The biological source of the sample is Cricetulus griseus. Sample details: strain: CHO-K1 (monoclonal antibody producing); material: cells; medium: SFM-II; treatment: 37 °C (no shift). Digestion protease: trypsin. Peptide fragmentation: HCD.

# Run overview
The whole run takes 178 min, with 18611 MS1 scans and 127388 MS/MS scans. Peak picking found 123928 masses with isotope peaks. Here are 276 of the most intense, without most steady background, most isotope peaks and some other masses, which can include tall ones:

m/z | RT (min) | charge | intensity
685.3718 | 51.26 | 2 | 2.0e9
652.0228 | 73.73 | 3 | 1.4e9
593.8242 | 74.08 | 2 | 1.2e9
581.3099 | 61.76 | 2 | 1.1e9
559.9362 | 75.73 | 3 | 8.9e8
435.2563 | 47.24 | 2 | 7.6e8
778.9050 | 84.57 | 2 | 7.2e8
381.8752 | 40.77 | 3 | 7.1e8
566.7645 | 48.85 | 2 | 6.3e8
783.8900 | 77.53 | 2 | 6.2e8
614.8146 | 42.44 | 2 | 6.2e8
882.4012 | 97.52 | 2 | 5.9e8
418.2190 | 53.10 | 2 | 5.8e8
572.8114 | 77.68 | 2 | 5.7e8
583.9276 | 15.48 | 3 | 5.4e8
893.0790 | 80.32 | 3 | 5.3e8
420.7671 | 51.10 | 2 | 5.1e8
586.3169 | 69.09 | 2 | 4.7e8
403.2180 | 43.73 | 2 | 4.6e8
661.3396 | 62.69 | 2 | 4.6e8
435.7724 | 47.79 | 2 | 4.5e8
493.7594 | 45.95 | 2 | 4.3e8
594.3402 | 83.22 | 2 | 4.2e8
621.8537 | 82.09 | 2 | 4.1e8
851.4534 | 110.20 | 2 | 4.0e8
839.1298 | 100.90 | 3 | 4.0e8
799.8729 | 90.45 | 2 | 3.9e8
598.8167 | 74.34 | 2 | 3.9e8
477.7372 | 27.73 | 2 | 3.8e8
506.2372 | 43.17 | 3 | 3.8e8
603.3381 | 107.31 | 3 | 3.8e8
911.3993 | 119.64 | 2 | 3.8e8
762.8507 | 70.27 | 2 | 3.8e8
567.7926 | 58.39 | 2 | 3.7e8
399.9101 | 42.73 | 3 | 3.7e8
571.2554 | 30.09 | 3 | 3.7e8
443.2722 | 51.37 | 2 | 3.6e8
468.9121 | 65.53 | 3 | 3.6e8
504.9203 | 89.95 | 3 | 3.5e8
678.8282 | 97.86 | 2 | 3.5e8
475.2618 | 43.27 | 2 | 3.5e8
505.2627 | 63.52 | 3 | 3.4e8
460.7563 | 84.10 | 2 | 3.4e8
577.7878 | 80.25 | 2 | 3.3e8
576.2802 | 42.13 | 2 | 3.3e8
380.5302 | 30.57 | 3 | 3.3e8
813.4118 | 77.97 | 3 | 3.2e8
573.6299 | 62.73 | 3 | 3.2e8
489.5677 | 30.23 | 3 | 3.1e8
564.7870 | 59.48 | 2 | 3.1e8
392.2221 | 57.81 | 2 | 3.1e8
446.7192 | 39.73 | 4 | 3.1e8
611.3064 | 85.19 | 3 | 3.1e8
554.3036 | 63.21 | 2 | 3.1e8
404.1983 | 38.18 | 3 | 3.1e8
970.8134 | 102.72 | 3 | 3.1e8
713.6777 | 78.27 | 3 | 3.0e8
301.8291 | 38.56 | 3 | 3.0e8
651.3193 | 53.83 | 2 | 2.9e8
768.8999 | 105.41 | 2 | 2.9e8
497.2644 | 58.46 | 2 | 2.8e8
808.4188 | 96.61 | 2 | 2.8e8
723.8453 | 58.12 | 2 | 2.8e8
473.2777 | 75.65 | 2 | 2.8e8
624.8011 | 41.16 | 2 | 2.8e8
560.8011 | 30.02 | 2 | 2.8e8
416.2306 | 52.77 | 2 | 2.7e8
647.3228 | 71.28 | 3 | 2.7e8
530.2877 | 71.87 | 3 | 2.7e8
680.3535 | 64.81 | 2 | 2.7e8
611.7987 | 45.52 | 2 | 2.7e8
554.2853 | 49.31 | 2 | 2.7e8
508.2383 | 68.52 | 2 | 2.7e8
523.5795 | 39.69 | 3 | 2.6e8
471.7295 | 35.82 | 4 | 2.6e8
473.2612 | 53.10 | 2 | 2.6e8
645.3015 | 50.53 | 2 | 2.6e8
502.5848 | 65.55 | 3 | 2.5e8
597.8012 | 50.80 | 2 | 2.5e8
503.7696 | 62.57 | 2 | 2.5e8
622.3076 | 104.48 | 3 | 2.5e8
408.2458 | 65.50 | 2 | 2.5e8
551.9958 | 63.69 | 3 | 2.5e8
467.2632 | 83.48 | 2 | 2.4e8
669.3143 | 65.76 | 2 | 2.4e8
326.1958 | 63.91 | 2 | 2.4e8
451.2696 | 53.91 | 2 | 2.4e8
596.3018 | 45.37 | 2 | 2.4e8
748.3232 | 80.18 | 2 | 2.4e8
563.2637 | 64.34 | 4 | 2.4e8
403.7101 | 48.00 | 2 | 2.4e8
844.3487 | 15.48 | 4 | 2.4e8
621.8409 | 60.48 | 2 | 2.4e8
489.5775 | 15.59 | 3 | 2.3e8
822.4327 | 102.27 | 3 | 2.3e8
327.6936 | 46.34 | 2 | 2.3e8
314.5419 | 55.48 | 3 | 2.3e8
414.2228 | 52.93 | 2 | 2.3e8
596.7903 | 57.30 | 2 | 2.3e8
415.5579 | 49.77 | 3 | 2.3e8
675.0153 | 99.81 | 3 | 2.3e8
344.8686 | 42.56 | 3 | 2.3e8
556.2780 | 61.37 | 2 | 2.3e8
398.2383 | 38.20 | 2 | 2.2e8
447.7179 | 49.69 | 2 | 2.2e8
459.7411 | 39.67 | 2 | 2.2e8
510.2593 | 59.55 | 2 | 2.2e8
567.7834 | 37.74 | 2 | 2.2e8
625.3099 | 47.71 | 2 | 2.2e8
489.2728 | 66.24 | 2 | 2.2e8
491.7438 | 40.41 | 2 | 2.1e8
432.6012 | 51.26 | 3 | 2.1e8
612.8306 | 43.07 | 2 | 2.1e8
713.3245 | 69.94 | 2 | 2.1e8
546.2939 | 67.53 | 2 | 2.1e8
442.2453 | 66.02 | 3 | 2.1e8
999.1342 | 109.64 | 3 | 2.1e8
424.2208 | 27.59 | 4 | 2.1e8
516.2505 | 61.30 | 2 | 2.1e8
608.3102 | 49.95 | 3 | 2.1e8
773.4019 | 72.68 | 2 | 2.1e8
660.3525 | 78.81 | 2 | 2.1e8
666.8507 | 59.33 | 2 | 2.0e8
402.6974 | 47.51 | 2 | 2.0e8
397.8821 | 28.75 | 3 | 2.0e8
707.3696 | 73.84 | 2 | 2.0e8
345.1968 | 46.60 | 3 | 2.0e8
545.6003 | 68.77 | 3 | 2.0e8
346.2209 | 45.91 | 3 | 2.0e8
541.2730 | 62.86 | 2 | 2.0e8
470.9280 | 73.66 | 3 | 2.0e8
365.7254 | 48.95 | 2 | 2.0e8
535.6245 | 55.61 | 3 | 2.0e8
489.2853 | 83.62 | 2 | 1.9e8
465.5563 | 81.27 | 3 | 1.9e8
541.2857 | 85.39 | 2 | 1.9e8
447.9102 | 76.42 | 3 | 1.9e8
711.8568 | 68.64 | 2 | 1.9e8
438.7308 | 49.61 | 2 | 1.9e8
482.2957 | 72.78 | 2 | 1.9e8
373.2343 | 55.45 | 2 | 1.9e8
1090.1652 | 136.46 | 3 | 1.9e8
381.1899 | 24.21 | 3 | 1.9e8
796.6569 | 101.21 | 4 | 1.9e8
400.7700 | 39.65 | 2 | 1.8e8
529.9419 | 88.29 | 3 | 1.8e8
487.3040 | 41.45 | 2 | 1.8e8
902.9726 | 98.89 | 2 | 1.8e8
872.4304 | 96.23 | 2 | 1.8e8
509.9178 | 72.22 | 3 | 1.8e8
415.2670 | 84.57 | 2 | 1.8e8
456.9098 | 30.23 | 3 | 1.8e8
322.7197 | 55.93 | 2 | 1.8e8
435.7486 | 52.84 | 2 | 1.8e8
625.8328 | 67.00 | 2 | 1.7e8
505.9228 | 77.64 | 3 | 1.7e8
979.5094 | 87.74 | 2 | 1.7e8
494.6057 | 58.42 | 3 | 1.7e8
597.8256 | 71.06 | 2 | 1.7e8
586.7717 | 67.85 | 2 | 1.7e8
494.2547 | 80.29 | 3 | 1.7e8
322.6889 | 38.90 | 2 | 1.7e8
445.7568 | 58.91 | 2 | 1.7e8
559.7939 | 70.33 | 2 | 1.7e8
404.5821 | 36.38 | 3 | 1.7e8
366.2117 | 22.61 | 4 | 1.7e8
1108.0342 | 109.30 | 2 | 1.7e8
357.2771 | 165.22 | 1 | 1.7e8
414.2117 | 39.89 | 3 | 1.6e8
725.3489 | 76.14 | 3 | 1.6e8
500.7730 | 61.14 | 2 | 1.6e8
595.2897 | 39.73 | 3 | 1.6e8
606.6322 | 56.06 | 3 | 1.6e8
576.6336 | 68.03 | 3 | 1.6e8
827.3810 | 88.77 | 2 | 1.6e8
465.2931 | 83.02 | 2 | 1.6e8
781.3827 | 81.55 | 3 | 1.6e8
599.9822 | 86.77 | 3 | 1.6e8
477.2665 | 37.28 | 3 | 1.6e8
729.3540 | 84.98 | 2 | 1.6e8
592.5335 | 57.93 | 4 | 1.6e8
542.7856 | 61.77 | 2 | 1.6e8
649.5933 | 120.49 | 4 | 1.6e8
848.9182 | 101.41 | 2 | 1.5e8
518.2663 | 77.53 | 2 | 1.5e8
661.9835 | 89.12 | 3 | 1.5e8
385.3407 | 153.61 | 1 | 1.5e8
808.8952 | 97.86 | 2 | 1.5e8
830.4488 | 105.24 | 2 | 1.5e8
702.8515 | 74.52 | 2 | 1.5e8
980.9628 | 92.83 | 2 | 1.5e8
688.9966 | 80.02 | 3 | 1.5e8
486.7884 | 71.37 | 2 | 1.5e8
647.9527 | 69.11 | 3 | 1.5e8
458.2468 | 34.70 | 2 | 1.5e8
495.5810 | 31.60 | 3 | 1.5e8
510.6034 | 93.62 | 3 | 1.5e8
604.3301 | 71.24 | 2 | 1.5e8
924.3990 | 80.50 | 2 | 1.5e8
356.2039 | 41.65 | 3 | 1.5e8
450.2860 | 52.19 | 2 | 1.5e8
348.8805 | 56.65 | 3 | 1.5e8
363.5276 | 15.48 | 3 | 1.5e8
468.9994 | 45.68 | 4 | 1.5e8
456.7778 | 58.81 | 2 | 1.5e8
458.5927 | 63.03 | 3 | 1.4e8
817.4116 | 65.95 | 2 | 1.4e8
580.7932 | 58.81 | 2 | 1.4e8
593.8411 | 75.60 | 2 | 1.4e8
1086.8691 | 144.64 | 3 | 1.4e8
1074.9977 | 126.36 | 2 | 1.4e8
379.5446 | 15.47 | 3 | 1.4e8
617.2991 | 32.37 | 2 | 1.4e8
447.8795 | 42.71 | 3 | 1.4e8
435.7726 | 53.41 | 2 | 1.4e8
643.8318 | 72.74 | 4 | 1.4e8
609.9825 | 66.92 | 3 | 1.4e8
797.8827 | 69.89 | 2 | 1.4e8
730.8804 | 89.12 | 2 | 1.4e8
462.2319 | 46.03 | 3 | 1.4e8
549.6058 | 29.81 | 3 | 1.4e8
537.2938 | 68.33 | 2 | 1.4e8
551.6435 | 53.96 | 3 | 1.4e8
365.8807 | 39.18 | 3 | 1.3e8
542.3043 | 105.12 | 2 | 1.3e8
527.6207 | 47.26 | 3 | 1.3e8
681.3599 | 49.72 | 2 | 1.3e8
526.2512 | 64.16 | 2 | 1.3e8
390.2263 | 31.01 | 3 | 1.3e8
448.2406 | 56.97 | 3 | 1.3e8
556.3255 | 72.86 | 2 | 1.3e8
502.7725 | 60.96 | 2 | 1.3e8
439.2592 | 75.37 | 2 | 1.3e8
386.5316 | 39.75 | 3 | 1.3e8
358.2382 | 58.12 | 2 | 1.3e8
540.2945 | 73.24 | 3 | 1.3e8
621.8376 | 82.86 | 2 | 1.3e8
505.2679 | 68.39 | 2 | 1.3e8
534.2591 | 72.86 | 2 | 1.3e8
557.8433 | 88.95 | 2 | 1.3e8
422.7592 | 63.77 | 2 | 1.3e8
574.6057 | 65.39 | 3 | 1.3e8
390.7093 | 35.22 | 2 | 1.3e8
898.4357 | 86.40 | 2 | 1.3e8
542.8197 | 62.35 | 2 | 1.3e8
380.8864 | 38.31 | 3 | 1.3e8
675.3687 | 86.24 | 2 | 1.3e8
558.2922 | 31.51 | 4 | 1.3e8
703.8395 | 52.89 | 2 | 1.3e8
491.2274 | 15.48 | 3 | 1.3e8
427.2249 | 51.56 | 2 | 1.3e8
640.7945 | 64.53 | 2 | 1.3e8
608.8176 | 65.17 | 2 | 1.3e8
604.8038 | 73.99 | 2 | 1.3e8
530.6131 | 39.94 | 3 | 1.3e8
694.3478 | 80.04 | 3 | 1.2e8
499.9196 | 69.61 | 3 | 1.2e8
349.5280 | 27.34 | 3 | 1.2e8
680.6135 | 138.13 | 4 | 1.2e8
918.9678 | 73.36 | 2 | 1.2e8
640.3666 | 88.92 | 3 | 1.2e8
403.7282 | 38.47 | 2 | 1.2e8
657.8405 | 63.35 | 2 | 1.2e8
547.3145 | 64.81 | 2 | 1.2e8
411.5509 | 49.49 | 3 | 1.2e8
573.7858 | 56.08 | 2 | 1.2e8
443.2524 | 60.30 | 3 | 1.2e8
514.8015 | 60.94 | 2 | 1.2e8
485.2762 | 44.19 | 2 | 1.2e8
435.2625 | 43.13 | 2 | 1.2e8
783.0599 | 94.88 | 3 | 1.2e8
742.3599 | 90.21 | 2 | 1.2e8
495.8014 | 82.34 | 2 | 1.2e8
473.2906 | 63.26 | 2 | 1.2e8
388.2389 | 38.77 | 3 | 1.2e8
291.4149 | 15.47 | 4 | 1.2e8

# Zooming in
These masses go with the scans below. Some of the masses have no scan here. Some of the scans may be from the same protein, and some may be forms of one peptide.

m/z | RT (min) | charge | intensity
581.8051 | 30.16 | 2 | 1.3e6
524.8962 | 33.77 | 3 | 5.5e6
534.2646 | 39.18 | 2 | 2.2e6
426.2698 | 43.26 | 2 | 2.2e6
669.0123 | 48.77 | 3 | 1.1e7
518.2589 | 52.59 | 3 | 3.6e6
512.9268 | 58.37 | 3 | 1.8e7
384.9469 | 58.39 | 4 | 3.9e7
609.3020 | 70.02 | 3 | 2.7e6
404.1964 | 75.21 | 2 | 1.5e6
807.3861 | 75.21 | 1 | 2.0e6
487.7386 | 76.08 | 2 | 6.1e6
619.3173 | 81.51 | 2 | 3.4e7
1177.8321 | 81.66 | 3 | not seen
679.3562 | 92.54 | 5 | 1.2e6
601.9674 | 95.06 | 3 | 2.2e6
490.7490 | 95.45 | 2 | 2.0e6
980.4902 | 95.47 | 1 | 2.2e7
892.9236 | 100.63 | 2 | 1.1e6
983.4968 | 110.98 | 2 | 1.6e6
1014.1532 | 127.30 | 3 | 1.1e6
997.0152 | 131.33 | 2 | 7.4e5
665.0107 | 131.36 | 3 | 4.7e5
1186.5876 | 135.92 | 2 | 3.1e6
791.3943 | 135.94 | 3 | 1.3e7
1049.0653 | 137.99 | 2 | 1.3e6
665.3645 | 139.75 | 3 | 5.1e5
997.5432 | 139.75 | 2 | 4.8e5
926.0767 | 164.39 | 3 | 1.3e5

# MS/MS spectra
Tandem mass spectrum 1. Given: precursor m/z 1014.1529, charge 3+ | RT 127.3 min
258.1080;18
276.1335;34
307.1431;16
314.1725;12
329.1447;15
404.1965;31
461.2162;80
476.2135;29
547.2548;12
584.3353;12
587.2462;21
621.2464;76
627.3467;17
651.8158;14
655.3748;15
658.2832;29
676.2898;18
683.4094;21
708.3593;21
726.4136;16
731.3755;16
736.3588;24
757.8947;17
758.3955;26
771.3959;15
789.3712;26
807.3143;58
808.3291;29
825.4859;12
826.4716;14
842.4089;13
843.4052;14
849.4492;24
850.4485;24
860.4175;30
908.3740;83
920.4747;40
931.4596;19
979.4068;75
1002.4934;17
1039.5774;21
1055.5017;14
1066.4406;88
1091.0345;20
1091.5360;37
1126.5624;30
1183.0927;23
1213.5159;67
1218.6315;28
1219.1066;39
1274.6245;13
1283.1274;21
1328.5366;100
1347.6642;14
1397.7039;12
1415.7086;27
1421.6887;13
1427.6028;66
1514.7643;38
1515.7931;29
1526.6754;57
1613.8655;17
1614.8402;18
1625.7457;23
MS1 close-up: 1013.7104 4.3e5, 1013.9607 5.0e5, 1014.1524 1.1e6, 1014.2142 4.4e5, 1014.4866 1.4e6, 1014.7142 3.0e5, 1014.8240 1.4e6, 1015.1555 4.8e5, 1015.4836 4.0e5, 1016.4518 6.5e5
Assigned peaks:
ion	m/z
y2 +C(cam)K	307.14
y3 +P	404.20
y4 +G	461.22
y5 +C(cam)	621.25
y6 +W	807.31
y7 +T	908.37
y8 +A	979.41
y9 +S	1066.44
y10 +F	1213.52
y11 +D	1328.54
y12 +V	1427.60
y13 +V	1526.68
y14 +V	1625.75
y19^2+	1055.50
y20^2+ +A	1091.03
y21^2+ +A	1126.56
y22^2+ +L	1183.09
y24^2+ +EA	1283.13
b4	476.21
b6 +EA	676.29
b7 +L	789.37
b8 +A	860.42
b9 +A	931.46
b10 +A	1002.49
b13^2+ +GDK	651.82
b14 +L	1415.71
b14^2+	708.36
b15 +V	1514.76
b15^2+	757.89
b16 +V	1613.87
y24-17^2+	1274.62
b5-18	587.25
b6-18	658.28
b8-18	842.41
b8-17	843.41
b14-18	1397.70
internal QE	258.11
internal FQ	276.13
internal EAL	314.17
internal QEA	329.14
b15^2+ isotope	758.40
y20^2+ isotope	1091.54
Sequence: EAFQEALAAAGDKLVVVDFSATWC(cam)GPC(cam)K
Assignment confidence: near certain

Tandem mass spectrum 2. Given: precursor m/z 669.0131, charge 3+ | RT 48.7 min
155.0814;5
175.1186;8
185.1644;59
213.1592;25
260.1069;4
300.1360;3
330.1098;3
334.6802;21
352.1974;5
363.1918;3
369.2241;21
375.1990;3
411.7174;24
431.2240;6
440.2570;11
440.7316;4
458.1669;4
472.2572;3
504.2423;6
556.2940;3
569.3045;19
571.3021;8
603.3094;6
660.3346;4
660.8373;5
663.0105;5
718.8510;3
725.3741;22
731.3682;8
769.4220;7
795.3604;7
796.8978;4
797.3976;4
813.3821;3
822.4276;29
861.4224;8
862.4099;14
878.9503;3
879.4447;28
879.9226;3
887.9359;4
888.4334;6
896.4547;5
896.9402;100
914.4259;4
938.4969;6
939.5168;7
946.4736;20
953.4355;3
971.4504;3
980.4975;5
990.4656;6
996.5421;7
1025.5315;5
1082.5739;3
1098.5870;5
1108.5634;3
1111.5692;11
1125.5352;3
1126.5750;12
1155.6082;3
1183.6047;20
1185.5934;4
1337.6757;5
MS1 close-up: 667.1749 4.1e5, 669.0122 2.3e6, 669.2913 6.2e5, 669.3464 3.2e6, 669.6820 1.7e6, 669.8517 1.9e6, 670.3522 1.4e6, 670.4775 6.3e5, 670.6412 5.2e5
Assigned peaks:
ion	m/z
y1 +R	175.12
y3 +PP	369.22
y4 +A	440.26
y5 +M	571.30
y6^2+ +P	334.68
y7 +G	725.37
y7^2+	363.19
y8 +P	822.43
y8^2+	411.72
y9 +G	879.44
y10 +T	980.50
y15^2+	718.85
y16^2+ +R	796.90
y17^2+ +E	861.42
y18^2+ +A	896.94
y19^2+ +V	946.47
b2 +IV	213.16
b9	938.50
b10 +S	1025.53
b11 +T	1126.58
b12 +G	1183.60
b14 +PG	1337.68
y3-17	352.20
y18-18^2+	887.94
y18-17^2+	888.43
b11-18	1108.56
b14-18^2+	660.33
a2	185.16
a11	1098.59
a12	1155.61
p-18^3+	663.01
internal PG	155.08
internal PMA	300.14
b14-18^2+ isotope	660.84
y16^2+ isotope	797.40
Sequence: IVAERPGTNSTGPGPMAPPR
Assignment confidence: near certain
Probably co-isolated: GAVDGGLSIPHSTK/2 at m/z 669.85, with y5 569.30, y7 769.42, y10 996.54, y11 1111.57

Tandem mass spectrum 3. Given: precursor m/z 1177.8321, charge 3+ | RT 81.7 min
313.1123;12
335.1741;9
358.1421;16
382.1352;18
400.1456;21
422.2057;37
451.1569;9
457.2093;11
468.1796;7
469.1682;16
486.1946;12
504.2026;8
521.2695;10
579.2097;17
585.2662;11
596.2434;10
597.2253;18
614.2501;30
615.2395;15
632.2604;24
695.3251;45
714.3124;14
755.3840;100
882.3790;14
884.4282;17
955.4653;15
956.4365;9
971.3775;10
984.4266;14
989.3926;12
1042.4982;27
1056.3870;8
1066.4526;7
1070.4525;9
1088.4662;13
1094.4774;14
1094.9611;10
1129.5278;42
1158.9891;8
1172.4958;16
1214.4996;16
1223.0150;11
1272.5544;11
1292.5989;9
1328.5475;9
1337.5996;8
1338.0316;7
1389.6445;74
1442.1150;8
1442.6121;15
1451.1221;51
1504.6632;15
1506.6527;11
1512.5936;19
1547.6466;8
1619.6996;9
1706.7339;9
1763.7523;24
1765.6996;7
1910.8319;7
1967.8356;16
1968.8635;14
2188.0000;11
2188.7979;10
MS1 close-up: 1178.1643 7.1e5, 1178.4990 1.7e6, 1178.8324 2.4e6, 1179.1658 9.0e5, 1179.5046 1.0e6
Assigned peaks:
ion	m/z
y3 +GMK	335.17
y4 +S	422.21
y5 +V	521.27
y7 +PH	755.38
y8 +E	884.43
y9 +A	955.47
y10 +S	1042.50
y11 +S	1129.53
y12 +Y	1292.60
y13 +P	1389.64
y13^2+	695.33
y14 +D	1504.66
y15 +D	1619.70
y16 +S	1706.73
y17 +G	1763.75
y17^2+	882.38
y18 +F	1910.83
y19 +G	1967.84
y19^2+	984.43
y22^2+ +EGY	1158.99
y23^2+ +Q	1223.02
y24^2+ +V	1272.55
b4	313.11
b5 +S	400.15
b7 +SQ	615.24
y23-17^2+	1214.50
y25-17^2+	1328.55
b5-18	382.14
b6-18	469.17
b7-18	597.23
Sequence: (pyro)-QGSGSSQPM(ox)EVQEGYGFGSDDPYSSAEPHVSGMK
Assignment confidence: very likely

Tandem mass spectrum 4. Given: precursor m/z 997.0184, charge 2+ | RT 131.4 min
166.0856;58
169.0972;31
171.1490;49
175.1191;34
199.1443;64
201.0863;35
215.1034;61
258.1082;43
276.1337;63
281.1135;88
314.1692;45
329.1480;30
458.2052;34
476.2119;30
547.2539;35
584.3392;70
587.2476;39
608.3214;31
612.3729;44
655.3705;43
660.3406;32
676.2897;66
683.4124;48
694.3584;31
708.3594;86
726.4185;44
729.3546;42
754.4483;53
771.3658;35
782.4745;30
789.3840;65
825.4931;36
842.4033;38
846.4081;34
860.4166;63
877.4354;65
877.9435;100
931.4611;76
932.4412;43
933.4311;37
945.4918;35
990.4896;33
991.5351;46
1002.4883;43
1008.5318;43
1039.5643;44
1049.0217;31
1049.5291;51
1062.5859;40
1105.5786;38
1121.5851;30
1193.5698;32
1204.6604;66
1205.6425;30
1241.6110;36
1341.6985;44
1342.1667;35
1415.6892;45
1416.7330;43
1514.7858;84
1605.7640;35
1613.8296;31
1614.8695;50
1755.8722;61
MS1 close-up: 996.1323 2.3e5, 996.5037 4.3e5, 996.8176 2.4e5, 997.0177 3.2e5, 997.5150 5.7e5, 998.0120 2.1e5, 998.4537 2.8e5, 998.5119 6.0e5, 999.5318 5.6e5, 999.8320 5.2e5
Relative to scan 1, this peptide measures about 1047.41 Da lighter. The peaks in common include that scan's b6, b7, b8, b9, b10, b14, b14^2+ and b15. Shifted by that mass: scan 1's y11 to 281.11 (y2 here).
Assigned peaks:
ion	m/z
y1 +F	166.09
y2 +D	281.11
y9	991.54
y10 +A	1062.59
y12 +AA	1204.66
b2 +EA	201.09
b4 +FQ	476.21
b6 +EA	676.29
b7 +L	789.38
b8 +A	860.42
b9 +A	931.46
b10 +A	1002.49
b14	1415.69
b14^2+	708.36
b15 +V	1514.79
b16 +V	1613.83
b4-18	458.21
b5-18	587.25
b7-18	771.37
b8-18	842.40
internal EAL	314.17
Sequence: EAFQEALAAAGDKLVVVDF
Assignment confidence: near certain

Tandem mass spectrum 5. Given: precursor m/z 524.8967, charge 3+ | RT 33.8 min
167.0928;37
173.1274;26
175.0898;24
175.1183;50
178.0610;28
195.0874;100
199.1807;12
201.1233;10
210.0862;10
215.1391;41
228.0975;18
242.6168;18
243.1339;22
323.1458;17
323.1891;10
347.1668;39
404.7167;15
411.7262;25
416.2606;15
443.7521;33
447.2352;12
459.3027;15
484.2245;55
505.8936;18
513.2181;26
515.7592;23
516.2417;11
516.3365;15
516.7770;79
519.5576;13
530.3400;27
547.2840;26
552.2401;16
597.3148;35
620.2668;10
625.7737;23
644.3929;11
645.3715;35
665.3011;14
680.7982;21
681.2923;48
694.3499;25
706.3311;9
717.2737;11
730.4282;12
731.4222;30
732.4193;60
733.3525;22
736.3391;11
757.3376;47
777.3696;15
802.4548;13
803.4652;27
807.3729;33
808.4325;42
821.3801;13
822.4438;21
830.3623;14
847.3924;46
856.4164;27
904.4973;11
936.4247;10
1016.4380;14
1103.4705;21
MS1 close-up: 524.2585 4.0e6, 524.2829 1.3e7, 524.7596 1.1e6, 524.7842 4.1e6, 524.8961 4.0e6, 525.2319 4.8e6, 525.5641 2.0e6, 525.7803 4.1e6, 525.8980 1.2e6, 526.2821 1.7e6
Assigned peaks:
ion	m/z
y1 +R	175.12
y3 +GD	347.17
y4 +H	484.22
y4^2+	242.62
y5 +L	597.31
y6 +C(cam)	757.34
y7 +V	856.42
y8 +C(cam)	1016.44
y9 +S	1103.47
y9^2+	552.24
y10^2+ +F	625.77
y12^3+ +HQ	505.89
b2 +GH	195.09
b3 +Q	323.15
b6 +FSC(cam)	717.27
y11-18^2+	680.80
y11-17^2+	681.29
a2	167.09
Sequence: GHQFSC(cam)VC(cam)LHGDR
Assignment confidence: near certain
Probably co-isolated: ELYDAGVKR/2 at m/z 525.78, with b2 243.13, y4 459.30, y5 530.34, y6 645.37, y7 808.43

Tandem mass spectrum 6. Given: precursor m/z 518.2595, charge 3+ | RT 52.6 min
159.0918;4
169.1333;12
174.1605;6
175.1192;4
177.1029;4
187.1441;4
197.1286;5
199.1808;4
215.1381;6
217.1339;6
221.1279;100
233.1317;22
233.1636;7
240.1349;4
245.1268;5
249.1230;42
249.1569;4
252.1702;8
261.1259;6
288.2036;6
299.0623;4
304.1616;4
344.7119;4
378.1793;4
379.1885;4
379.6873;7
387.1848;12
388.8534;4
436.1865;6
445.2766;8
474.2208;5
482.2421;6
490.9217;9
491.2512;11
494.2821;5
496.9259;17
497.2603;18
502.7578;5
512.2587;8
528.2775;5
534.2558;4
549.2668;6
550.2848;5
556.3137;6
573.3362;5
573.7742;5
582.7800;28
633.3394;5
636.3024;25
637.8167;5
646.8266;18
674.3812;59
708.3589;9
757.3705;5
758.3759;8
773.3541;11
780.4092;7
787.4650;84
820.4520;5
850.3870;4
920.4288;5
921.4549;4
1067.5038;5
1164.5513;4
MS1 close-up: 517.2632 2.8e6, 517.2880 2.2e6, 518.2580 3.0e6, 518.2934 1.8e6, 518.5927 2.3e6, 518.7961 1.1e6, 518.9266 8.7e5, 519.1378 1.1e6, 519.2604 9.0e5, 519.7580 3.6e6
Assigned peaks:
ion	m/z
y3 +C(cam)EK	436.19
y4 +L	549.27
y5 +S	636.30
y6 +H	773.35
y6^2+	387.18
y7 +F	920.43
y8 +F	1067.50
y8^2+	534.26
y9 +P	1164.55
y9^2+	582.78
y9^3+	388.85
y10^2+ +K	646.83
b2 +M(ox)I	261.13
b5 +KPF	633.34
b6 +F	780.41
b8^2+ +HS	502.76
y6-18^2+	378.18
y9-18^2+	573.77
y10-18^2+	637.82
b2-64	197.13
b9-18^2+	550.28
a2	233.13
p-64^3+	496.93
p-18^3+	512.26
p-64^3+ isotope	497.26
Sequence: M(ox)IKPFFHSLC(cam)EK
Assignment confidence: near certain
Probably co-isolated: TFITQQGIK/2 at m/z 518.29, with b2 249.12, y4 445.28, y5 573.34, y6 674.38, y7 787.47

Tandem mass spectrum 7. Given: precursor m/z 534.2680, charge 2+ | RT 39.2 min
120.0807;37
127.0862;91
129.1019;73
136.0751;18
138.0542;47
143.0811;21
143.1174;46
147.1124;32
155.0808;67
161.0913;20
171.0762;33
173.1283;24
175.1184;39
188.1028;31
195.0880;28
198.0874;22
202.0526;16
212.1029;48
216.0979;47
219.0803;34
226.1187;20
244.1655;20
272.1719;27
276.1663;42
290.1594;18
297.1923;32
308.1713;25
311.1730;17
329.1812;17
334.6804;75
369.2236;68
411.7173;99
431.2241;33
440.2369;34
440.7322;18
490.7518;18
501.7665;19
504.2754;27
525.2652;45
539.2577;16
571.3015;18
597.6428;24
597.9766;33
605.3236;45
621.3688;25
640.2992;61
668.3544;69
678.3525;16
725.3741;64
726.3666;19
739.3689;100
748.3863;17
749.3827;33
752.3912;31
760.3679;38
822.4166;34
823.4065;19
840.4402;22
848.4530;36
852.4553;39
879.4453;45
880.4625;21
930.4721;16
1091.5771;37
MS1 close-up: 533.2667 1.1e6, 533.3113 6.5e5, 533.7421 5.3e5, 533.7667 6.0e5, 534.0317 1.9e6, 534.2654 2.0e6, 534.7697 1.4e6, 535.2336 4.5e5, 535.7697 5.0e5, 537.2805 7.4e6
Compared with scan 2, the neutral mass is about 937.50 Da lighter. Recurring here: that scan's y1, y3, y5, y6^2+, y7, y8^2+ and y9.
Assigned peaks:
ion	m/z
y1 +R	175.12
y2 +P	272.17
y3 +P	369.22
y5 +MA	571.30
y6 +P	668.35
y6^2+	334.68
y7 +G	725.37
y8^2+ +P	411.72
y9 +G	879.45
y10^2+ +T	490.75
b2-18	171.08
a2	161.09
p-18^2+	525.27
internal GPG	212.10
Sequence: STGPGPMAPPR
Assignment confidence: near certain

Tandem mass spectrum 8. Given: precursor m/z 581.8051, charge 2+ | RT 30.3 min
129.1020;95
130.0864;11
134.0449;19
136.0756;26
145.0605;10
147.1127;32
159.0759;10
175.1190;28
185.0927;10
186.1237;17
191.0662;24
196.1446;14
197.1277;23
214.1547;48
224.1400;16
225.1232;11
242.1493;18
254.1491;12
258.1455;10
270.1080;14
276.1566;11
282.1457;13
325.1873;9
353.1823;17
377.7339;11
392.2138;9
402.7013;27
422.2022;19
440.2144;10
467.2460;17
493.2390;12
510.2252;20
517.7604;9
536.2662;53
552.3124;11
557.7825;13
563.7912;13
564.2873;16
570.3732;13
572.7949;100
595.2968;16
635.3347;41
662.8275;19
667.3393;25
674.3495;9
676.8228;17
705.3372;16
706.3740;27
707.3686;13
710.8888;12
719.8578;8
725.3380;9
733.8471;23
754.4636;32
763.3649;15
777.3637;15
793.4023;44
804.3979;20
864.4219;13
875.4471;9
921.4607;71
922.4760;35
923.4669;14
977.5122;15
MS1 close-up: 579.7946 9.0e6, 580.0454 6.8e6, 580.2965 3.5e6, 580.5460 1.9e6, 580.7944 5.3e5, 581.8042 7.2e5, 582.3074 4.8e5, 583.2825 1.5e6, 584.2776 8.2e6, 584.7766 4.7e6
Assigned peaks:
ion	m/z
y1 +K	147.11
y4 +SSA	392.21
y6 +GS	536.27
y7 +V	635.33
y8 +A	706.37
y9 +S	793.40
y11 +GA	921.46
b2 +QL	242.15
y1-18	129.10
y1-17	130.09
b2-18	224.14
b2-17	225.12
b3-17	282.15
b4-17	353.18
b5-17	440.21
b8-17	667.34
a2	214.15
p-18^2+	572.79
internal SAV	258.15
Sequence: QLGASAVGSSSAK
Assignment confidence: near certain

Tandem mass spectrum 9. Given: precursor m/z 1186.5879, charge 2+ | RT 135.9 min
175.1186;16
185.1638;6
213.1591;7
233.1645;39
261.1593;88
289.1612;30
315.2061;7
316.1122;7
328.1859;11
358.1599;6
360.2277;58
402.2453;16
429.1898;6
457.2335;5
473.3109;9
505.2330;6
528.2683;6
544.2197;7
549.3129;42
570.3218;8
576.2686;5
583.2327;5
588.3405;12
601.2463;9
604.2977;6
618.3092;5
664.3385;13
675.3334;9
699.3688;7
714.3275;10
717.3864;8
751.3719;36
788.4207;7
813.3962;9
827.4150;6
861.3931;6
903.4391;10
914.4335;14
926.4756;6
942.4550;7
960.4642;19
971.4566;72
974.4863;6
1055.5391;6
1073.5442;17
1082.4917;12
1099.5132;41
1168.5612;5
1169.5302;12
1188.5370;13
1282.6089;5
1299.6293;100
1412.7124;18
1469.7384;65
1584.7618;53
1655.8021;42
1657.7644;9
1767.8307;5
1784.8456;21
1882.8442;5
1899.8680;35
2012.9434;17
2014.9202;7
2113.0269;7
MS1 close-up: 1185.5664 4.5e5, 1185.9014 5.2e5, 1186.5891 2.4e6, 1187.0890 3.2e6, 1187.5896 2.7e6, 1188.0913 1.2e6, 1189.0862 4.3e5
Assigned peaks:
ion	m/z
y1 +R	175.12
y2 +N	289.16
y3 +I	402.25
y4 +F	549.31
y5 +D	664.34
y6 +S	751.37
y7 +Y	914.43
y8 +G	971.46
y9 +Q	1099.51
y11 +LS	1299.63
y12 +L	1412.71
y13 +G	1469.74
y14 +D	1584.76
y15 +A	1655.80
y16 +E	1784.85
y17 +D	1899.87
y18 +L	2012.94
b2 +FL	261.16
b3 +V	360.23
b4 +L	473.31
b5 +D	588.34
b6 +E	717.39
b7 +A	788.42
b8 +D	903.44
b9 +G	960.46
b10 +L	1073.54
y9-17	1082.49
y10-17	1169.53
y11-17	1282.61
y17-17	1882.84
b5-18	570.32
b6-18	699.37
b9-18	942.46
b10-18	1055.54
a2	233.16
internal LV-28	185.16
internal LV	213.16
internal DEA	316.11
internal VLD	328.19
internal LDE	358.16
Sequence: FLVLDEADGLLSQGYSDFINR
Assignment confidence: near certain

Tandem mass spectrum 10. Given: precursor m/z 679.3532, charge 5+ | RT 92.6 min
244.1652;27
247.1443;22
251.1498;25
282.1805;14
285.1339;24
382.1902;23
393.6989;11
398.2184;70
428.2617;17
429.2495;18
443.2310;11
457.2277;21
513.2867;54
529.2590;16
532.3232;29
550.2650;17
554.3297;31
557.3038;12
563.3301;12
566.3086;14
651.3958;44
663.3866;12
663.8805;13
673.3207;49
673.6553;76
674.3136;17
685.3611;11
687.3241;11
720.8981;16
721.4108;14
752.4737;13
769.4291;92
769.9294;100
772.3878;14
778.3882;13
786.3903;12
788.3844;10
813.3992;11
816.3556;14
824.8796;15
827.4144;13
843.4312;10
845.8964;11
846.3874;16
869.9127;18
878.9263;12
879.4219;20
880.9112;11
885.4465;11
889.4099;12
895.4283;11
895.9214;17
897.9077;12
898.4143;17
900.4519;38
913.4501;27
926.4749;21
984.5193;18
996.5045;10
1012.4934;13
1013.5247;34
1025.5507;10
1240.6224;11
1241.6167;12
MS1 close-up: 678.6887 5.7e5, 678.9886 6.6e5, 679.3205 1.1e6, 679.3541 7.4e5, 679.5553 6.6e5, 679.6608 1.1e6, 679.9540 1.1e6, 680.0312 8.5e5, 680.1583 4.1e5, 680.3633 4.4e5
Assigned peaks:
ion	m/z
y2 +PK	244.17
y5 +PVN	554.33
y7 +VV	752.47
y10^2+ +HHV	563.33
y12^2+ +TV	663.39
y13^2+ +D	720.90
y14^2+ +P	769.43
y14^3+	513.29
y18^2+	984.52
b3 +IMH	382.19
b4 +F	529.26
b7 +PTW	913.45
b7^2+	457.23
b8 +V	1012.49
b10 +DL	1240.62
b15^2+	878.93
b7-18	895.43
b15-18^2+	869.91
a7	885.45
internal PDTVH	550.27
internal PDTVHH	687.32
y14^2+ isotope	769.93
b15^2+ isotope	879.42
b10 isotope	1241.62
Sequence: IMHFPTWVDLKGEDSVPDTVHHVVVPVNPK
Assignment confidence: very likely
Probably co-isolated: VVIEDEQLVLGASQEPVGR/3 at m/z 680.03, with y4 428.26, y5 557.30, y6 685.36, b7 813.40, y8 843.43, y9 900.45, b9 1025.55

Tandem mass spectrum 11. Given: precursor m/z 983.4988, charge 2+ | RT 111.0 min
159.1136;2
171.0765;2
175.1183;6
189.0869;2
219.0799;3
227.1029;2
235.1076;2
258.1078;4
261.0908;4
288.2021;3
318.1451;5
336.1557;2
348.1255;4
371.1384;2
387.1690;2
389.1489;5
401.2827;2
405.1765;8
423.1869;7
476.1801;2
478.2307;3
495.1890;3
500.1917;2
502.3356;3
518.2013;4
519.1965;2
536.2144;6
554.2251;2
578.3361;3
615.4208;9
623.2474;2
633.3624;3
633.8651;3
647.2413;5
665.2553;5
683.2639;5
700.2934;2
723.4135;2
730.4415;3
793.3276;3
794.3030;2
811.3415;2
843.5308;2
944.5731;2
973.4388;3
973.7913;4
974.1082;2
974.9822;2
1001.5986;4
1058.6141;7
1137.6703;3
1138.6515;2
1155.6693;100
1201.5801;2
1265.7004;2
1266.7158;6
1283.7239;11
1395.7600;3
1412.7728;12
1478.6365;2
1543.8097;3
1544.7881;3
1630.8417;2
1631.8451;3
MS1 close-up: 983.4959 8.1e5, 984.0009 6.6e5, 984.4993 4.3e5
Assigned peaks:
ion	m/z
y1 +R	175.12
y2 +I	288.20
y3 +L	401.28
y4 +T	502.34
y5 +L	615.42
y6 +D	730.44
y7 +L	843.53
y8 +T	944.57
y9 +G	1001.60
y10 +G	1058.61
y11 +P	1155.67
y11^2+	578.34
y12 +Q	1283.72
y13 +E	1412.77
y14 +M	1543.81
y15 +S	1630.84
b2 +ST	189.09
b3 +F	336.16
b4 +S	423.19
b5 +M	554.23
b6 +E	683.26
y11-18	1137.67
y11-17	1138.65
y12-18	1265.70
y12-17	1266.72
y12-18^2+	633.36
y12-17^2+	633.87
y13-17	1395.76
b2-18	171.08
b3-18	318.15
b4-18	405.18
b5-18	536.21
b6-18	665.26
b7-18	793.33
b7-17	794.30
p-17^2+	974.98
internal SM	219.08
internal FS	235.11
internal EQ	258.11
internal ME	261.09
internal MEQ-18	371.14
internal MEQ	389.15
internal SMEQ	476.18
internal FSME	495.19
y15 isotope	1631.85
Sequence: STFSMEQPGGTLDLTLIR
Assignment confidence: near certain

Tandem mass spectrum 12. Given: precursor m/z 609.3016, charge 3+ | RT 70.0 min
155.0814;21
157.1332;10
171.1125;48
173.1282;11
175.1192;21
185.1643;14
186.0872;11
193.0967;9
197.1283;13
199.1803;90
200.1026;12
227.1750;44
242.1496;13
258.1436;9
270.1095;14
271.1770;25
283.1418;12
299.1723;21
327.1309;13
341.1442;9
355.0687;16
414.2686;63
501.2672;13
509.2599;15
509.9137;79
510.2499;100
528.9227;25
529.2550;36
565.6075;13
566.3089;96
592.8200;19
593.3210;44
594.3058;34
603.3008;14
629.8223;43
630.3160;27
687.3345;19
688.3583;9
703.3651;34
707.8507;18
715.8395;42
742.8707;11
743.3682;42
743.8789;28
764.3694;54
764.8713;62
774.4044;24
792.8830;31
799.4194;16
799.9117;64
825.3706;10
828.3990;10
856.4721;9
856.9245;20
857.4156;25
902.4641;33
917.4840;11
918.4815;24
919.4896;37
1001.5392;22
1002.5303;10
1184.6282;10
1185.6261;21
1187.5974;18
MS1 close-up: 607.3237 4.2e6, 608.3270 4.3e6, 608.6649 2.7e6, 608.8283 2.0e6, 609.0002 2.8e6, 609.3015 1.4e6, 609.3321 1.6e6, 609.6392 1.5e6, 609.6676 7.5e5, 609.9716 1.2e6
Assigned peaks:
ion	m/z
y1 +R	175.12
y4 +PFF	566.31
y5 +H	703.37
y6 +A	774.40
y7 +Q	902.46
y8 +V	1001.54
y8^2+	501.27
y10 +GE	1187.60
y10^2+	594.31
y11^2+ +A	629.82
y12^2+ +D	687.33
y13^2+ +G	715.84
y14^2+ +P	764.37
y15^2+ +G	792.88
y15^3+	528.92
y16^2+ +A	828.40
b2 +LG	171.11
b3 +A	242.15
b4 +G	299.17
b10	825.37
a4	271.18
p-18^3+	603.30
internal GAG	186.09
internal PGD	270.11
internal GAGP	283.14
internal GPGD	327.13
internal PGDA	341.14
internal HPFF	529.26
y14^2+ isotope	764.87
Sequence: LGAGPGDAGEVQAHPFFR
Assignment confidence: near certain

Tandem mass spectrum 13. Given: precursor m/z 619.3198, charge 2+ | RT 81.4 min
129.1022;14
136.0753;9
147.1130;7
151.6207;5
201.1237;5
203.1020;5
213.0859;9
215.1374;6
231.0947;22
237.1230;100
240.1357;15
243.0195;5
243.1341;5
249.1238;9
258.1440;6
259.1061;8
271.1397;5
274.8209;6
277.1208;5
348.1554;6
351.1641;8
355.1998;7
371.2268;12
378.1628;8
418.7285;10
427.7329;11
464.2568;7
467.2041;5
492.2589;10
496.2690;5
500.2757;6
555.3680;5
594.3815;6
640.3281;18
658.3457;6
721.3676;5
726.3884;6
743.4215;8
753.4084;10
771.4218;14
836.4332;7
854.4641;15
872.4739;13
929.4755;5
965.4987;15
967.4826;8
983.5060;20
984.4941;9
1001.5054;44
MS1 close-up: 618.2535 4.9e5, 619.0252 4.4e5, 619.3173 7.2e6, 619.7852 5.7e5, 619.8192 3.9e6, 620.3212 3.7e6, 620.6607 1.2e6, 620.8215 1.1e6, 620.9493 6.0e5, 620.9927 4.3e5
Assigned peaks:
ion	m/z
y2 +FA	237.12
b2 +EK	258.14
b3 +L	371.23
b4 +E	500.28
b6 +AS	658.35
b7 +I	771.42
b8 +T	872.47
b9 +E	1001.51
y3-18	348.16
b2-18	240.14
b6-18	640.33
b7-18	753.41
b8-18	854.46
b8-18^2+	427.73
b9-18	983.51
b9-17	984.49
b9-18^2+	492.26
internal SI	201.12
internal TE-28	203.10
internal TE-18	213.09
internal IT	215.14
internal TE	231.09
internal LE	243.13
internal TEF	378.16
Sequence: EKLEASITEFA
Assignment confidence: near certain

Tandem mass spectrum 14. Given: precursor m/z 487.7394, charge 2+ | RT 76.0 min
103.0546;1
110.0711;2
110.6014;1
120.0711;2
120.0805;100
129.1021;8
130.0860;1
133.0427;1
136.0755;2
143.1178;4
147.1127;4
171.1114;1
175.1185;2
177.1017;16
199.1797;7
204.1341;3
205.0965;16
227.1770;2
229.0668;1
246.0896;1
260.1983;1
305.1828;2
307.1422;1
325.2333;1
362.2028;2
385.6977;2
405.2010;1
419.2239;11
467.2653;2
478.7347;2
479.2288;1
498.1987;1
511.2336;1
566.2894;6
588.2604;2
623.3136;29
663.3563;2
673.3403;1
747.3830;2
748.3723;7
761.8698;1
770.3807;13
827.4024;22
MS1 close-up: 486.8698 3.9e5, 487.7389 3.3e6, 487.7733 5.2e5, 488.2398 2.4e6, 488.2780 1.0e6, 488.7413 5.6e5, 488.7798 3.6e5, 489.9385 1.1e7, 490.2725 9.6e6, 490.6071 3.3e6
Assigned peaks:
ion	m/z
y1 +K	147.11
y2 +G	204.13
y3 +T	305.18
y4 +G	362.20
y5 +G	419.22
y6 +F	566.29
y7 +G	623.31
y8 +F	770.38
y8^2+	385.70
y9 +G	827.40
b2 +FG	205.10
y1-18	129.10
y1-17	130.09
y9-18^2+	405.20
a2	177.10
p-18^2+	478.73
p-17^2+	479.23
Imm-F	120.08
Sequence: FGFGFGGTGK
Assignment confidence: near certain

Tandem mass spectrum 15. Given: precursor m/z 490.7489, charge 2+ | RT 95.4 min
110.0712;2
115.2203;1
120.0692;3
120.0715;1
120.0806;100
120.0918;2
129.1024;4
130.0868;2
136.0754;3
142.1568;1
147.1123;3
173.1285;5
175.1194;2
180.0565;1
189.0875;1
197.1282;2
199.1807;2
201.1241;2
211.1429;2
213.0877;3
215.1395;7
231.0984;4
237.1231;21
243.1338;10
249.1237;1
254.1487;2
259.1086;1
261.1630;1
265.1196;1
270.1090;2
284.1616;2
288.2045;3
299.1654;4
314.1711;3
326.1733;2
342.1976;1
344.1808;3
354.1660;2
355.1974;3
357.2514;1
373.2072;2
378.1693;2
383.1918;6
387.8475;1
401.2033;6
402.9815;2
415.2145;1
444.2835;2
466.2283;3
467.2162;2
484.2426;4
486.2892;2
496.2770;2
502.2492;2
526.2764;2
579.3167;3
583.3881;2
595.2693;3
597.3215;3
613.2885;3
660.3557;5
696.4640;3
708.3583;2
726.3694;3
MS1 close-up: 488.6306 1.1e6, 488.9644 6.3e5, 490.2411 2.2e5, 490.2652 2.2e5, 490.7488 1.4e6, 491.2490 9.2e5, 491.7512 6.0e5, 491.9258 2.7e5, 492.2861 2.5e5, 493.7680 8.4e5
Against scan 13, the neutral mass is about 257.14 Da lighter. The peaks in common include scan 13's y2. Moved by the same mass: scan 13's b4 to 243.13 (b2 here), b6 to 401.20 (b4 here).
Assigned peaks:
ion	m/z
y2 +FA	237.12
y4 +TE	467.22
b2 +LE	243.13
b3 +A	314.17
b4 +S	401.20
b4-18	383.19
b5-18	496.28
b6-18	597.32
b7-18	726.37
a2	215.14
a4	373.21
internal SI-28	173.13
internal SI	201.12
internal TE-18	213.09
internal TE	231.10
internal ITE-18	326.17
internal ITE	344.18
internal TEF	378.17
Imm-F	120.08
Sequence: LEASITEFA
Assignment confidence: near certain

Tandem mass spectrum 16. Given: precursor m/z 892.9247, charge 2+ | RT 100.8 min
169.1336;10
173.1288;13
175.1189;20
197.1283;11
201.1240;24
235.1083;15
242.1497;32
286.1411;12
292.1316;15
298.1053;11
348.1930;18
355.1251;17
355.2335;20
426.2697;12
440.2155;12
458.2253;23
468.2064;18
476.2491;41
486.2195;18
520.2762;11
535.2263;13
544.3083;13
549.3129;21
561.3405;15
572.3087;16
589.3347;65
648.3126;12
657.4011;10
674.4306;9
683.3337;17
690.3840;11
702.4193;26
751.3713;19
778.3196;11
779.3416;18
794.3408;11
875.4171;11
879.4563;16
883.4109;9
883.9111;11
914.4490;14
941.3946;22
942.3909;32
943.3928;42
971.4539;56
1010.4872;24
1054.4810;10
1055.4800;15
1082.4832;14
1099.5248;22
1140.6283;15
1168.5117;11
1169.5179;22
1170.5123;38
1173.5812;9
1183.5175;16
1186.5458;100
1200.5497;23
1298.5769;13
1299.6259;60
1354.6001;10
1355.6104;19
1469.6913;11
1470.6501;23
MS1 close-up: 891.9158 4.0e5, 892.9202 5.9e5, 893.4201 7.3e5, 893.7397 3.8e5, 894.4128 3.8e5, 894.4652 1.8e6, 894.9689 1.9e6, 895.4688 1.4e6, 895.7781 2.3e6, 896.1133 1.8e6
Compared with scan 9, this peptide measures about 587.33 Da lighter. The peaks in common include that scan's y1, y4, y6, y7, y8, y9 and y11. Shifted by that mass: that scan's b10 to 486.22 (b5 here).
Assigned peaks:
ion	m/z
y1 +R	175.12
y4 +FIN	549.31
y6 +SD	751.37
y7 +Y	914.45
y8 +G	971.45
y9 +Q	1099.52
y10 +S	1186.55
y11 +L	1299.63
b5	486.22
y9-17	1082.48
y10-17	1169.52
b3-18	298.11
b4-18	355.13
b5-18	468.21
a5	458.23
p-18^2+	883.91
internal DGL	286.14
Sequence: EADGLLSQGYSDFINR
Assignment confidence: near certain

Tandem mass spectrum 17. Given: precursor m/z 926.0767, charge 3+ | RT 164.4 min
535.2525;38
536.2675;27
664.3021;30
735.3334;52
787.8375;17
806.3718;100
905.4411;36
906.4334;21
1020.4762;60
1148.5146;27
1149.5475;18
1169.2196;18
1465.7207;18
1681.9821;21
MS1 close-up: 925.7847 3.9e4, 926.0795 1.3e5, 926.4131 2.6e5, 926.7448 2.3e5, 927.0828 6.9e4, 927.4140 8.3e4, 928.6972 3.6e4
Assigned peaks:
ion	m/z
y4	535.25
y5 +E	664.30
y6 +A	735.33
y7 +A	806.37
y8 +V	905.44
y9 +D	1020.48
y10 +Q	1148.51
b5	536.27
Sequence: YSSVVFLEVDVDDC(cam)QDVAAEC(cam)EVK
Assignment confidence: very likely

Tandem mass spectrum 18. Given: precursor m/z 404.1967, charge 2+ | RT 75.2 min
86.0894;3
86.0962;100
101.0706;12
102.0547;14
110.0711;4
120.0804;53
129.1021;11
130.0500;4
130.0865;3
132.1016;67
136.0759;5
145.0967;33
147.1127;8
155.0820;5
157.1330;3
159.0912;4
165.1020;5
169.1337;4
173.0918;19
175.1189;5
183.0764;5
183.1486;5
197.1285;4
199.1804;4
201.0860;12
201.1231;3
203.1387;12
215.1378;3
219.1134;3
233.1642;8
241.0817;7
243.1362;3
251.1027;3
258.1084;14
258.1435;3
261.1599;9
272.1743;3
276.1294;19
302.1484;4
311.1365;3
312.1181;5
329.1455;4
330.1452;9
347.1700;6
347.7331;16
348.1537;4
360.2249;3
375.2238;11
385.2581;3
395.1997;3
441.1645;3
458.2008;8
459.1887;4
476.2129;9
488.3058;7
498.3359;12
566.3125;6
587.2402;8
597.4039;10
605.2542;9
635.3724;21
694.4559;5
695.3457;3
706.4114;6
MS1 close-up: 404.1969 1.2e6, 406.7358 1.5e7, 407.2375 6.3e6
Assigned peaks:
ion	m/z
y1 +L	132.10
y2 +A	203.14
b2 +EA	201.09
b3 +F	348.15
b4 +Q	476.21
b5 +E	605.25
b2-18	183.08
b3-18	330.15
b4-18	458.20
b4-17	459.19
b5-18	587.24
a1	102.05
a2	173.09
internal AF	219.11
internal QE	258.11
internal QEA-18	311.14
internal QEA	329.15
internal AFQ	347.17
Imm-L/I	86.10
Imm-Q	101.07
Imm-F	120.08
Sequence: EAFQEAL
Assignment confidence: very likely

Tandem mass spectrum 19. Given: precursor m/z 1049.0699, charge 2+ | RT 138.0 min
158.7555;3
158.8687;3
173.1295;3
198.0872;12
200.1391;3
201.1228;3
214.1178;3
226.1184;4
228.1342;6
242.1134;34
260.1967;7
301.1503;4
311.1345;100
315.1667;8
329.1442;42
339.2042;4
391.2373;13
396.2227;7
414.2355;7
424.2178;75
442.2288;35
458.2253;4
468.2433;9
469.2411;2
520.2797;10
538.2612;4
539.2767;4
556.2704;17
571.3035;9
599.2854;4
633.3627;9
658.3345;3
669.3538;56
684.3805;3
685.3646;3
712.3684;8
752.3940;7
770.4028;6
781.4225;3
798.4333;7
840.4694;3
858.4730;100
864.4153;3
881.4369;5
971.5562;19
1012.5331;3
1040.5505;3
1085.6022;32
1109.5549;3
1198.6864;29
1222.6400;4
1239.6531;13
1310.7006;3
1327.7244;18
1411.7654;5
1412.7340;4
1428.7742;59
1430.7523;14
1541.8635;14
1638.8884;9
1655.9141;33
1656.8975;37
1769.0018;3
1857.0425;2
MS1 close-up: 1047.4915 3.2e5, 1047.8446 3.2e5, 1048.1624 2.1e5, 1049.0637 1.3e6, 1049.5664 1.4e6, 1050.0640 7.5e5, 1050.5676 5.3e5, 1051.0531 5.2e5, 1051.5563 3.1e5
Assigned peaks:
ion	m/z
y2 +LK	260.20
y3 +M	391.24
y4 +E	520.28
y5 +L	633.36
y7 +PQ	858.47
y8 +L	971.56
y9 +N	1085.60
y10 +L	1198.69
y11 +E	1327.72
y12 +T	1428.77
y13 +I	1541.86
y14 +N	1655.91
y15 +I	1769.00
b2 +(ac)-AQ	242.11
b3 +S	329.14
b4 +I	442.23
b5 +N	556.27
b6 +I	669.35
b7 +T	770.40
b9 +EL	1012.53
b11 +NL	1239.65
y7-18	840.47
y11-17	1310.70
y14-17	1638.89
b3-18	311.13
b4-18	424.22
b5-18	538.26
b7-18	752.39
b8-18	881.44
b10-17	1109.55
b11-17	1222.64
a2	214.12
a3	301.15
a4	414.24
p-17^2+	1040.55
internal SI-28	173.13
internal IN-28	200.14
internal SI	201.12
internal PQ	226.12
internal IN	228.13
internal SIN	315.17
internal LPQ	339.20
internal NITE	458.23
internal PQLE	468.24
internal PQLEM	599.29
internal PQLEML	712.37
Sequence: (ac)-AQSINITELNLPQLEMLK
Assignment confidence: very likely

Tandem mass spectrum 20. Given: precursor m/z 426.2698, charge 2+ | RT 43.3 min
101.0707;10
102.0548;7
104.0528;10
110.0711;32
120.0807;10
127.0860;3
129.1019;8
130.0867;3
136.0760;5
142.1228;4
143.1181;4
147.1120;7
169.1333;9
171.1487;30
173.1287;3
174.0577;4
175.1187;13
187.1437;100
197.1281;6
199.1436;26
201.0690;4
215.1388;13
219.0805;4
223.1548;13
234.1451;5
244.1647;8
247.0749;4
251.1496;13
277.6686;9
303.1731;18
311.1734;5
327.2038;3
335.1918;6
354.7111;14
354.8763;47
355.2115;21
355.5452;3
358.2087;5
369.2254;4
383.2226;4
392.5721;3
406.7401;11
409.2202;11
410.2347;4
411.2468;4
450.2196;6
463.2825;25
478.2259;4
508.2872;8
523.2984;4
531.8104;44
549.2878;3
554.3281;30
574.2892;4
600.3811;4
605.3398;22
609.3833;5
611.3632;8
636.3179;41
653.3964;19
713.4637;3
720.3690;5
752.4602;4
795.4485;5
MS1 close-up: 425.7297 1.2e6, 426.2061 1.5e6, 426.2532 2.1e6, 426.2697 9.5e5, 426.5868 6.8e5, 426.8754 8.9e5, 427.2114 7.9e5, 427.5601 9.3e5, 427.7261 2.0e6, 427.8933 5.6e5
Compared with scan 10, this peptide measures about 2541.20 Da lighter. Shared peaks include scan 10's y2, y5 and y7.
Assigned peaks:
ion	m/z
y1 +K	147.11
y2 +P	244.16
y3 +N	358.21
y5 +PV	554.33
y5^2+	277.67
y6 +V	653.40
y6^2+	327.20
y7 +V	752.46
b2 +VV	199.14
y1-18	129.10
y1-17	130.09
a2	171.15
Sequence: VVVPVNPK
Assignment confidence: near certain

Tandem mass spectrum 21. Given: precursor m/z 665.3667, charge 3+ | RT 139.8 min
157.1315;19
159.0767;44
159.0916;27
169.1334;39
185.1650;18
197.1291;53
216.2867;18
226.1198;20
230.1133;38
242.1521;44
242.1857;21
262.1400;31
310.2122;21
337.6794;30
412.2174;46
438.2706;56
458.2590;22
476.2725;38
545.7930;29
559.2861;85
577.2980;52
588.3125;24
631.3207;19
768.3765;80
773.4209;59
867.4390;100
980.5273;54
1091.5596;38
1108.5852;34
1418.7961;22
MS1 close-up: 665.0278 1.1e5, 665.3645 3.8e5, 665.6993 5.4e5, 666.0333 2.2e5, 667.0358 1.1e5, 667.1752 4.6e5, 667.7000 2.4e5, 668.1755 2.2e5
Assigned peaks:
ion	m/z
y2 +KD	262.14
y4 +TL	476.27
y6 +YE	768.38
y7 +V	867.44
y8 +I	980.53
y9 +Q	1108.59
b2 +TG	159.08
b3 +A	230.11
b6 +FSI	577.30
b8 +PV	773.42
y4-18	458.26
y9-17	1091.56
y9-18^2+	545.79
b6-18	559.29
internal PV-28	169.13
internal PV	197.13
internal IQ	242.15
internal LK	242.19
internal IPV	310.21
internal PVIQ	438.27
Sequence: TGAFSIPVIQIVYETLKD
Assignment confidence: near certain

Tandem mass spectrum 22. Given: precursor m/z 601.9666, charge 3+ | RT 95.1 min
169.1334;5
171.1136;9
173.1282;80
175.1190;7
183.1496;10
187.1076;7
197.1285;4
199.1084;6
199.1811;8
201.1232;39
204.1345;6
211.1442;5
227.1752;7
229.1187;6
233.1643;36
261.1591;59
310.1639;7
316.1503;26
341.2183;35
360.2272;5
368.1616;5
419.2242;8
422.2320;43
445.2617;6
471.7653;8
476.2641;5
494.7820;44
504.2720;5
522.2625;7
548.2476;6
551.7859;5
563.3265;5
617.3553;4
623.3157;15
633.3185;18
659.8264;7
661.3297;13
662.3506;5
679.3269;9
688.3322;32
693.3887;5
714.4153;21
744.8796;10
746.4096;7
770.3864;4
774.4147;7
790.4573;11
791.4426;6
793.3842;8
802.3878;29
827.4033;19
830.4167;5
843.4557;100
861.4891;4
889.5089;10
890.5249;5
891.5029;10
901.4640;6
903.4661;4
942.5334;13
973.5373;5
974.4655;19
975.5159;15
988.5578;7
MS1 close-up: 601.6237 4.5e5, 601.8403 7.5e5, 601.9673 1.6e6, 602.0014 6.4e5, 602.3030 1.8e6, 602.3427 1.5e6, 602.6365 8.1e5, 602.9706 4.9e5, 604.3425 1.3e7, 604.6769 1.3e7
Against scan 14, the neutral mass is about 829.41 Da heavier. The peaks in common include that scan's y2, y5, y7, y8 and y9.
Assigned peaks:
ion	m/z
y2 +GK	204.13
y5 +GGT	419.22
y7 +GF	623.32
y8 +F	770.39
y9 +G	827.40
y10 +F	974.47
y11^2+ +K	551.79
y13^2+ +TD	659.83
y14^2+ +G	688.33
y15^2+ +L	744.88
y16^2+ +D	802.39
b2 +SL	201.12
b3 +D	316.15
b8	830.42
y2-17	187.11
y14-18^2+	679.33
y16-18^2+	793.38
a2	173.13
Sequence: SLDLGTDKFGFGFGGTGK
Assignment confidence: near certain

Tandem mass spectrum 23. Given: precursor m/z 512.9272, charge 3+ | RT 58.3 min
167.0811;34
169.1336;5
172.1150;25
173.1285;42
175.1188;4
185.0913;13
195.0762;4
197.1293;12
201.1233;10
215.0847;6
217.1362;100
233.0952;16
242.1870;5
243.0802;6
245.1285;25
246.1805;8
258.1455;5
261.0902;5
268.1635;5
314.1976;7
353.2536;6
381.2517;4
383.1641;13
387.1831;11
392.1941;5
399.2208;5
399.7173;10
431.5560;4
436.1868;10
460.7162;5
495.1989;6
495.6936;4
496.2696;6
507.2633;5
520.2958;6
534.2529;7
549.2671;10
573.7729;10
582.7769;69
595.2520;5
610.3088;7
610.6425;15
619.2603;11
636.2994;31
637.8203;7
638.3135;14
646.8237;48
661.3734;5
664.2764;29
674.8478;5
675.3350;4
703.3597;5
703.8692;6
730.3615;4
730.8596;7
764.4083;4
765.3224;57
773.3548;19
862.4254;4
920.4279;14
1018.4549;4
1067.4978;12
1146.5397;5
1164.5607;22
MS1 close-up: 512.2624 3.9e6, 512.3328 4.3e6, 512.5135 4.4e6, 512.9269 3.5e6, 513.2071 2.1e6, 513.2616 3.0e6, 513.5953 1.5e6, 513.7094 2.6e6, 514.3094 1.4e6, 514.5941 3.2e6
Against scan 6, this peptide measures about 16.00 Da lighter. Recurring here: that scan's y6, y6^2+, y7, y8, y8^2+, y9, y9^2+ and y10^2+. Shifted by that mass: scan 6's b2 to 245.13, b6 to 764.41.
Assigned peaks:
ion	m/z
y3 +C(cam)EK	436.19
y4 +L	549.27
y5 +S	636.30
y6 +H	773.35
y6^2+	387.18
y7 +F	920.43
y7^2+	460.72
y8 +F	1067.50
y8^2+	534.25
y9 +P	1164.56
y9^2+	582.78
y10^2+ +K	646.82
y11^2+ +I	703.36
b2 +MI	245.13
b6	764.41
y2-18	258.15
y9-18	1146.54
y9-18^2+	573.77
y10-18^2+	637.82
y10-17^2+	638.31
a2	217.14
internal SL-28	173.13
internal SL	201.12
internal IK	242.19
internal PFF	392.19
Sequence: MIKPFFHSLC(cam)EK
Assignment confidence: near certain

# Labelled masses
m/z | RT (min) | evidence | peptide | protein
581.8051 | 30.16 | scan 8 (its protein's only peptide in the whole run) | QLGASAVGSSSAK | Ttc39b (rests on one peptide)
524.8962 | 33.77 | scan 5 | GHQFSC(cam)VC(cam)LHGDR | Ddx1
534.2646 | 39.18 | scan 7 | STGPGPMAPPR | Trim28
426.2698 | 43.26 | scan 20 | VVVPVNPK | Ddx1
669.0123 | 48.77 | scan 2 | IVAERPGTNSTGPGPMAPPR | Trim28
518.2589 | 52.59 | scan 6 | M(ox)IKPFFHSLC(cam)EK | Txn
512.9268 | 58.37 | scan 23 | MIKPFFHSLC(cam)EK | Txn
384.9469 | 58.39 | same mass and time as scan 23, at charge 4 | MIKPFFHSLC(cam)EK | Txn
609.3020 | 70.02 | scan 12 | LGAGPGDAGEVQAHPFFR | Rps6kb1
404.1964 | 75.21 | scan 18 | EAFQEAL | Txn
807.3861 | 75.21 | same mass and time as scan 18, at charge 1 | EAFQEAL | Txn
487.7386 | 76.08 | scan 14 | FGFGFGGTGK | Ddx1
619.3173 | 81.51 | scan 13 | EKLEASITEFA | Txn
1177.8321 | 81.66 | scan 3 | (pyro)-QGSGSSQPM(ox)EVQEGYGFGSDDPYSSAEPHVSGMK | Trim28
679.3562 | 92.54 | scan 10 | IMHFPTWVDLKGEDSVPDTVHHVVVPVNPK | Ddx1
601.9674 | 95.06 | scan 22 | SLDLGTDKFGFGFGGTGK | Ddx1
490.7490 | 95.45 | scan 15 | LEASITEFA | Txn
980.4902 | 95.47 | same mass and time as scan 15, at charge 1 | LEASITEFA | Txn
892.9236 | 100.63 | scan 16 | EADGLLSQGYSDFINR | Ddx1
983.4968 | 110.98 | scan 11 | STFSMEQPGGTLDLTLIR | Trim28
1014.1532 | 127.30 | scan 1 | EAFQEALAAAGDKLVVVDFSATWC(cam)GPC(cam)K | Txn
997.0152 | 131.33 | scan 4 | EAFQEALAAAGDKLVVVDF | Txn
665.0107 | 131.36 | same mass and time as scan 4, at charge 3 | EAFQEALAAAGDKLVVVDF | Txn
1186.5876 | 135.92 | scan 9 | FLVLDEADGLLSQGYSDFINR | Ddx1
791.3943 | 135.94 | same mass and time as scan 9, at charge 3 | FLVLDEADGLLSQGYSDFINR | Ddx1
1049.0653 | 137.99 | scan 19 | (ac)-AQSINITELNLPQLEMLK | Pfdn5
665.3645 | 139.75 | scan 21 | TGAFSIPVIQIVYETLKD | Ddx1
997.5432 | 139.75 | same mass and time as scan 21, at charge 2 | TGAFSIPVIQIVYETLKD | Ddx1
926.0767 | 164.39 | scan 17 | YSSVVFLEVDVDDC(cam)QDVAAEC(cam)EVK | Txn

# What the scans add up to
- Scans 1, 4, 6, 13, 15, 17, 18 and 23: 7 peptides of Thioredoxin (Txn, A0A8C2LND3). These scans cover residues 9-72 and 95-105 of its 105 residues.
- Scans 2, 3, 7 and 11: 4 peptides of Transcription intermediary factor 1-beta (Trim28, A0A9J7GN51). These scans cover residues 729-748, 756-789 and 1047-1064 of its 1155 residues.
- Scans 5, 9, 10, 14, 16, 20, 21 and 22: 8 peptides of ATP-dependent RNA helicase (Ddx1, A0A8C2M6G7). These scans cover residues 53-70, 155-172, 366-386, 422-451 and 537-549 of its 740 residues.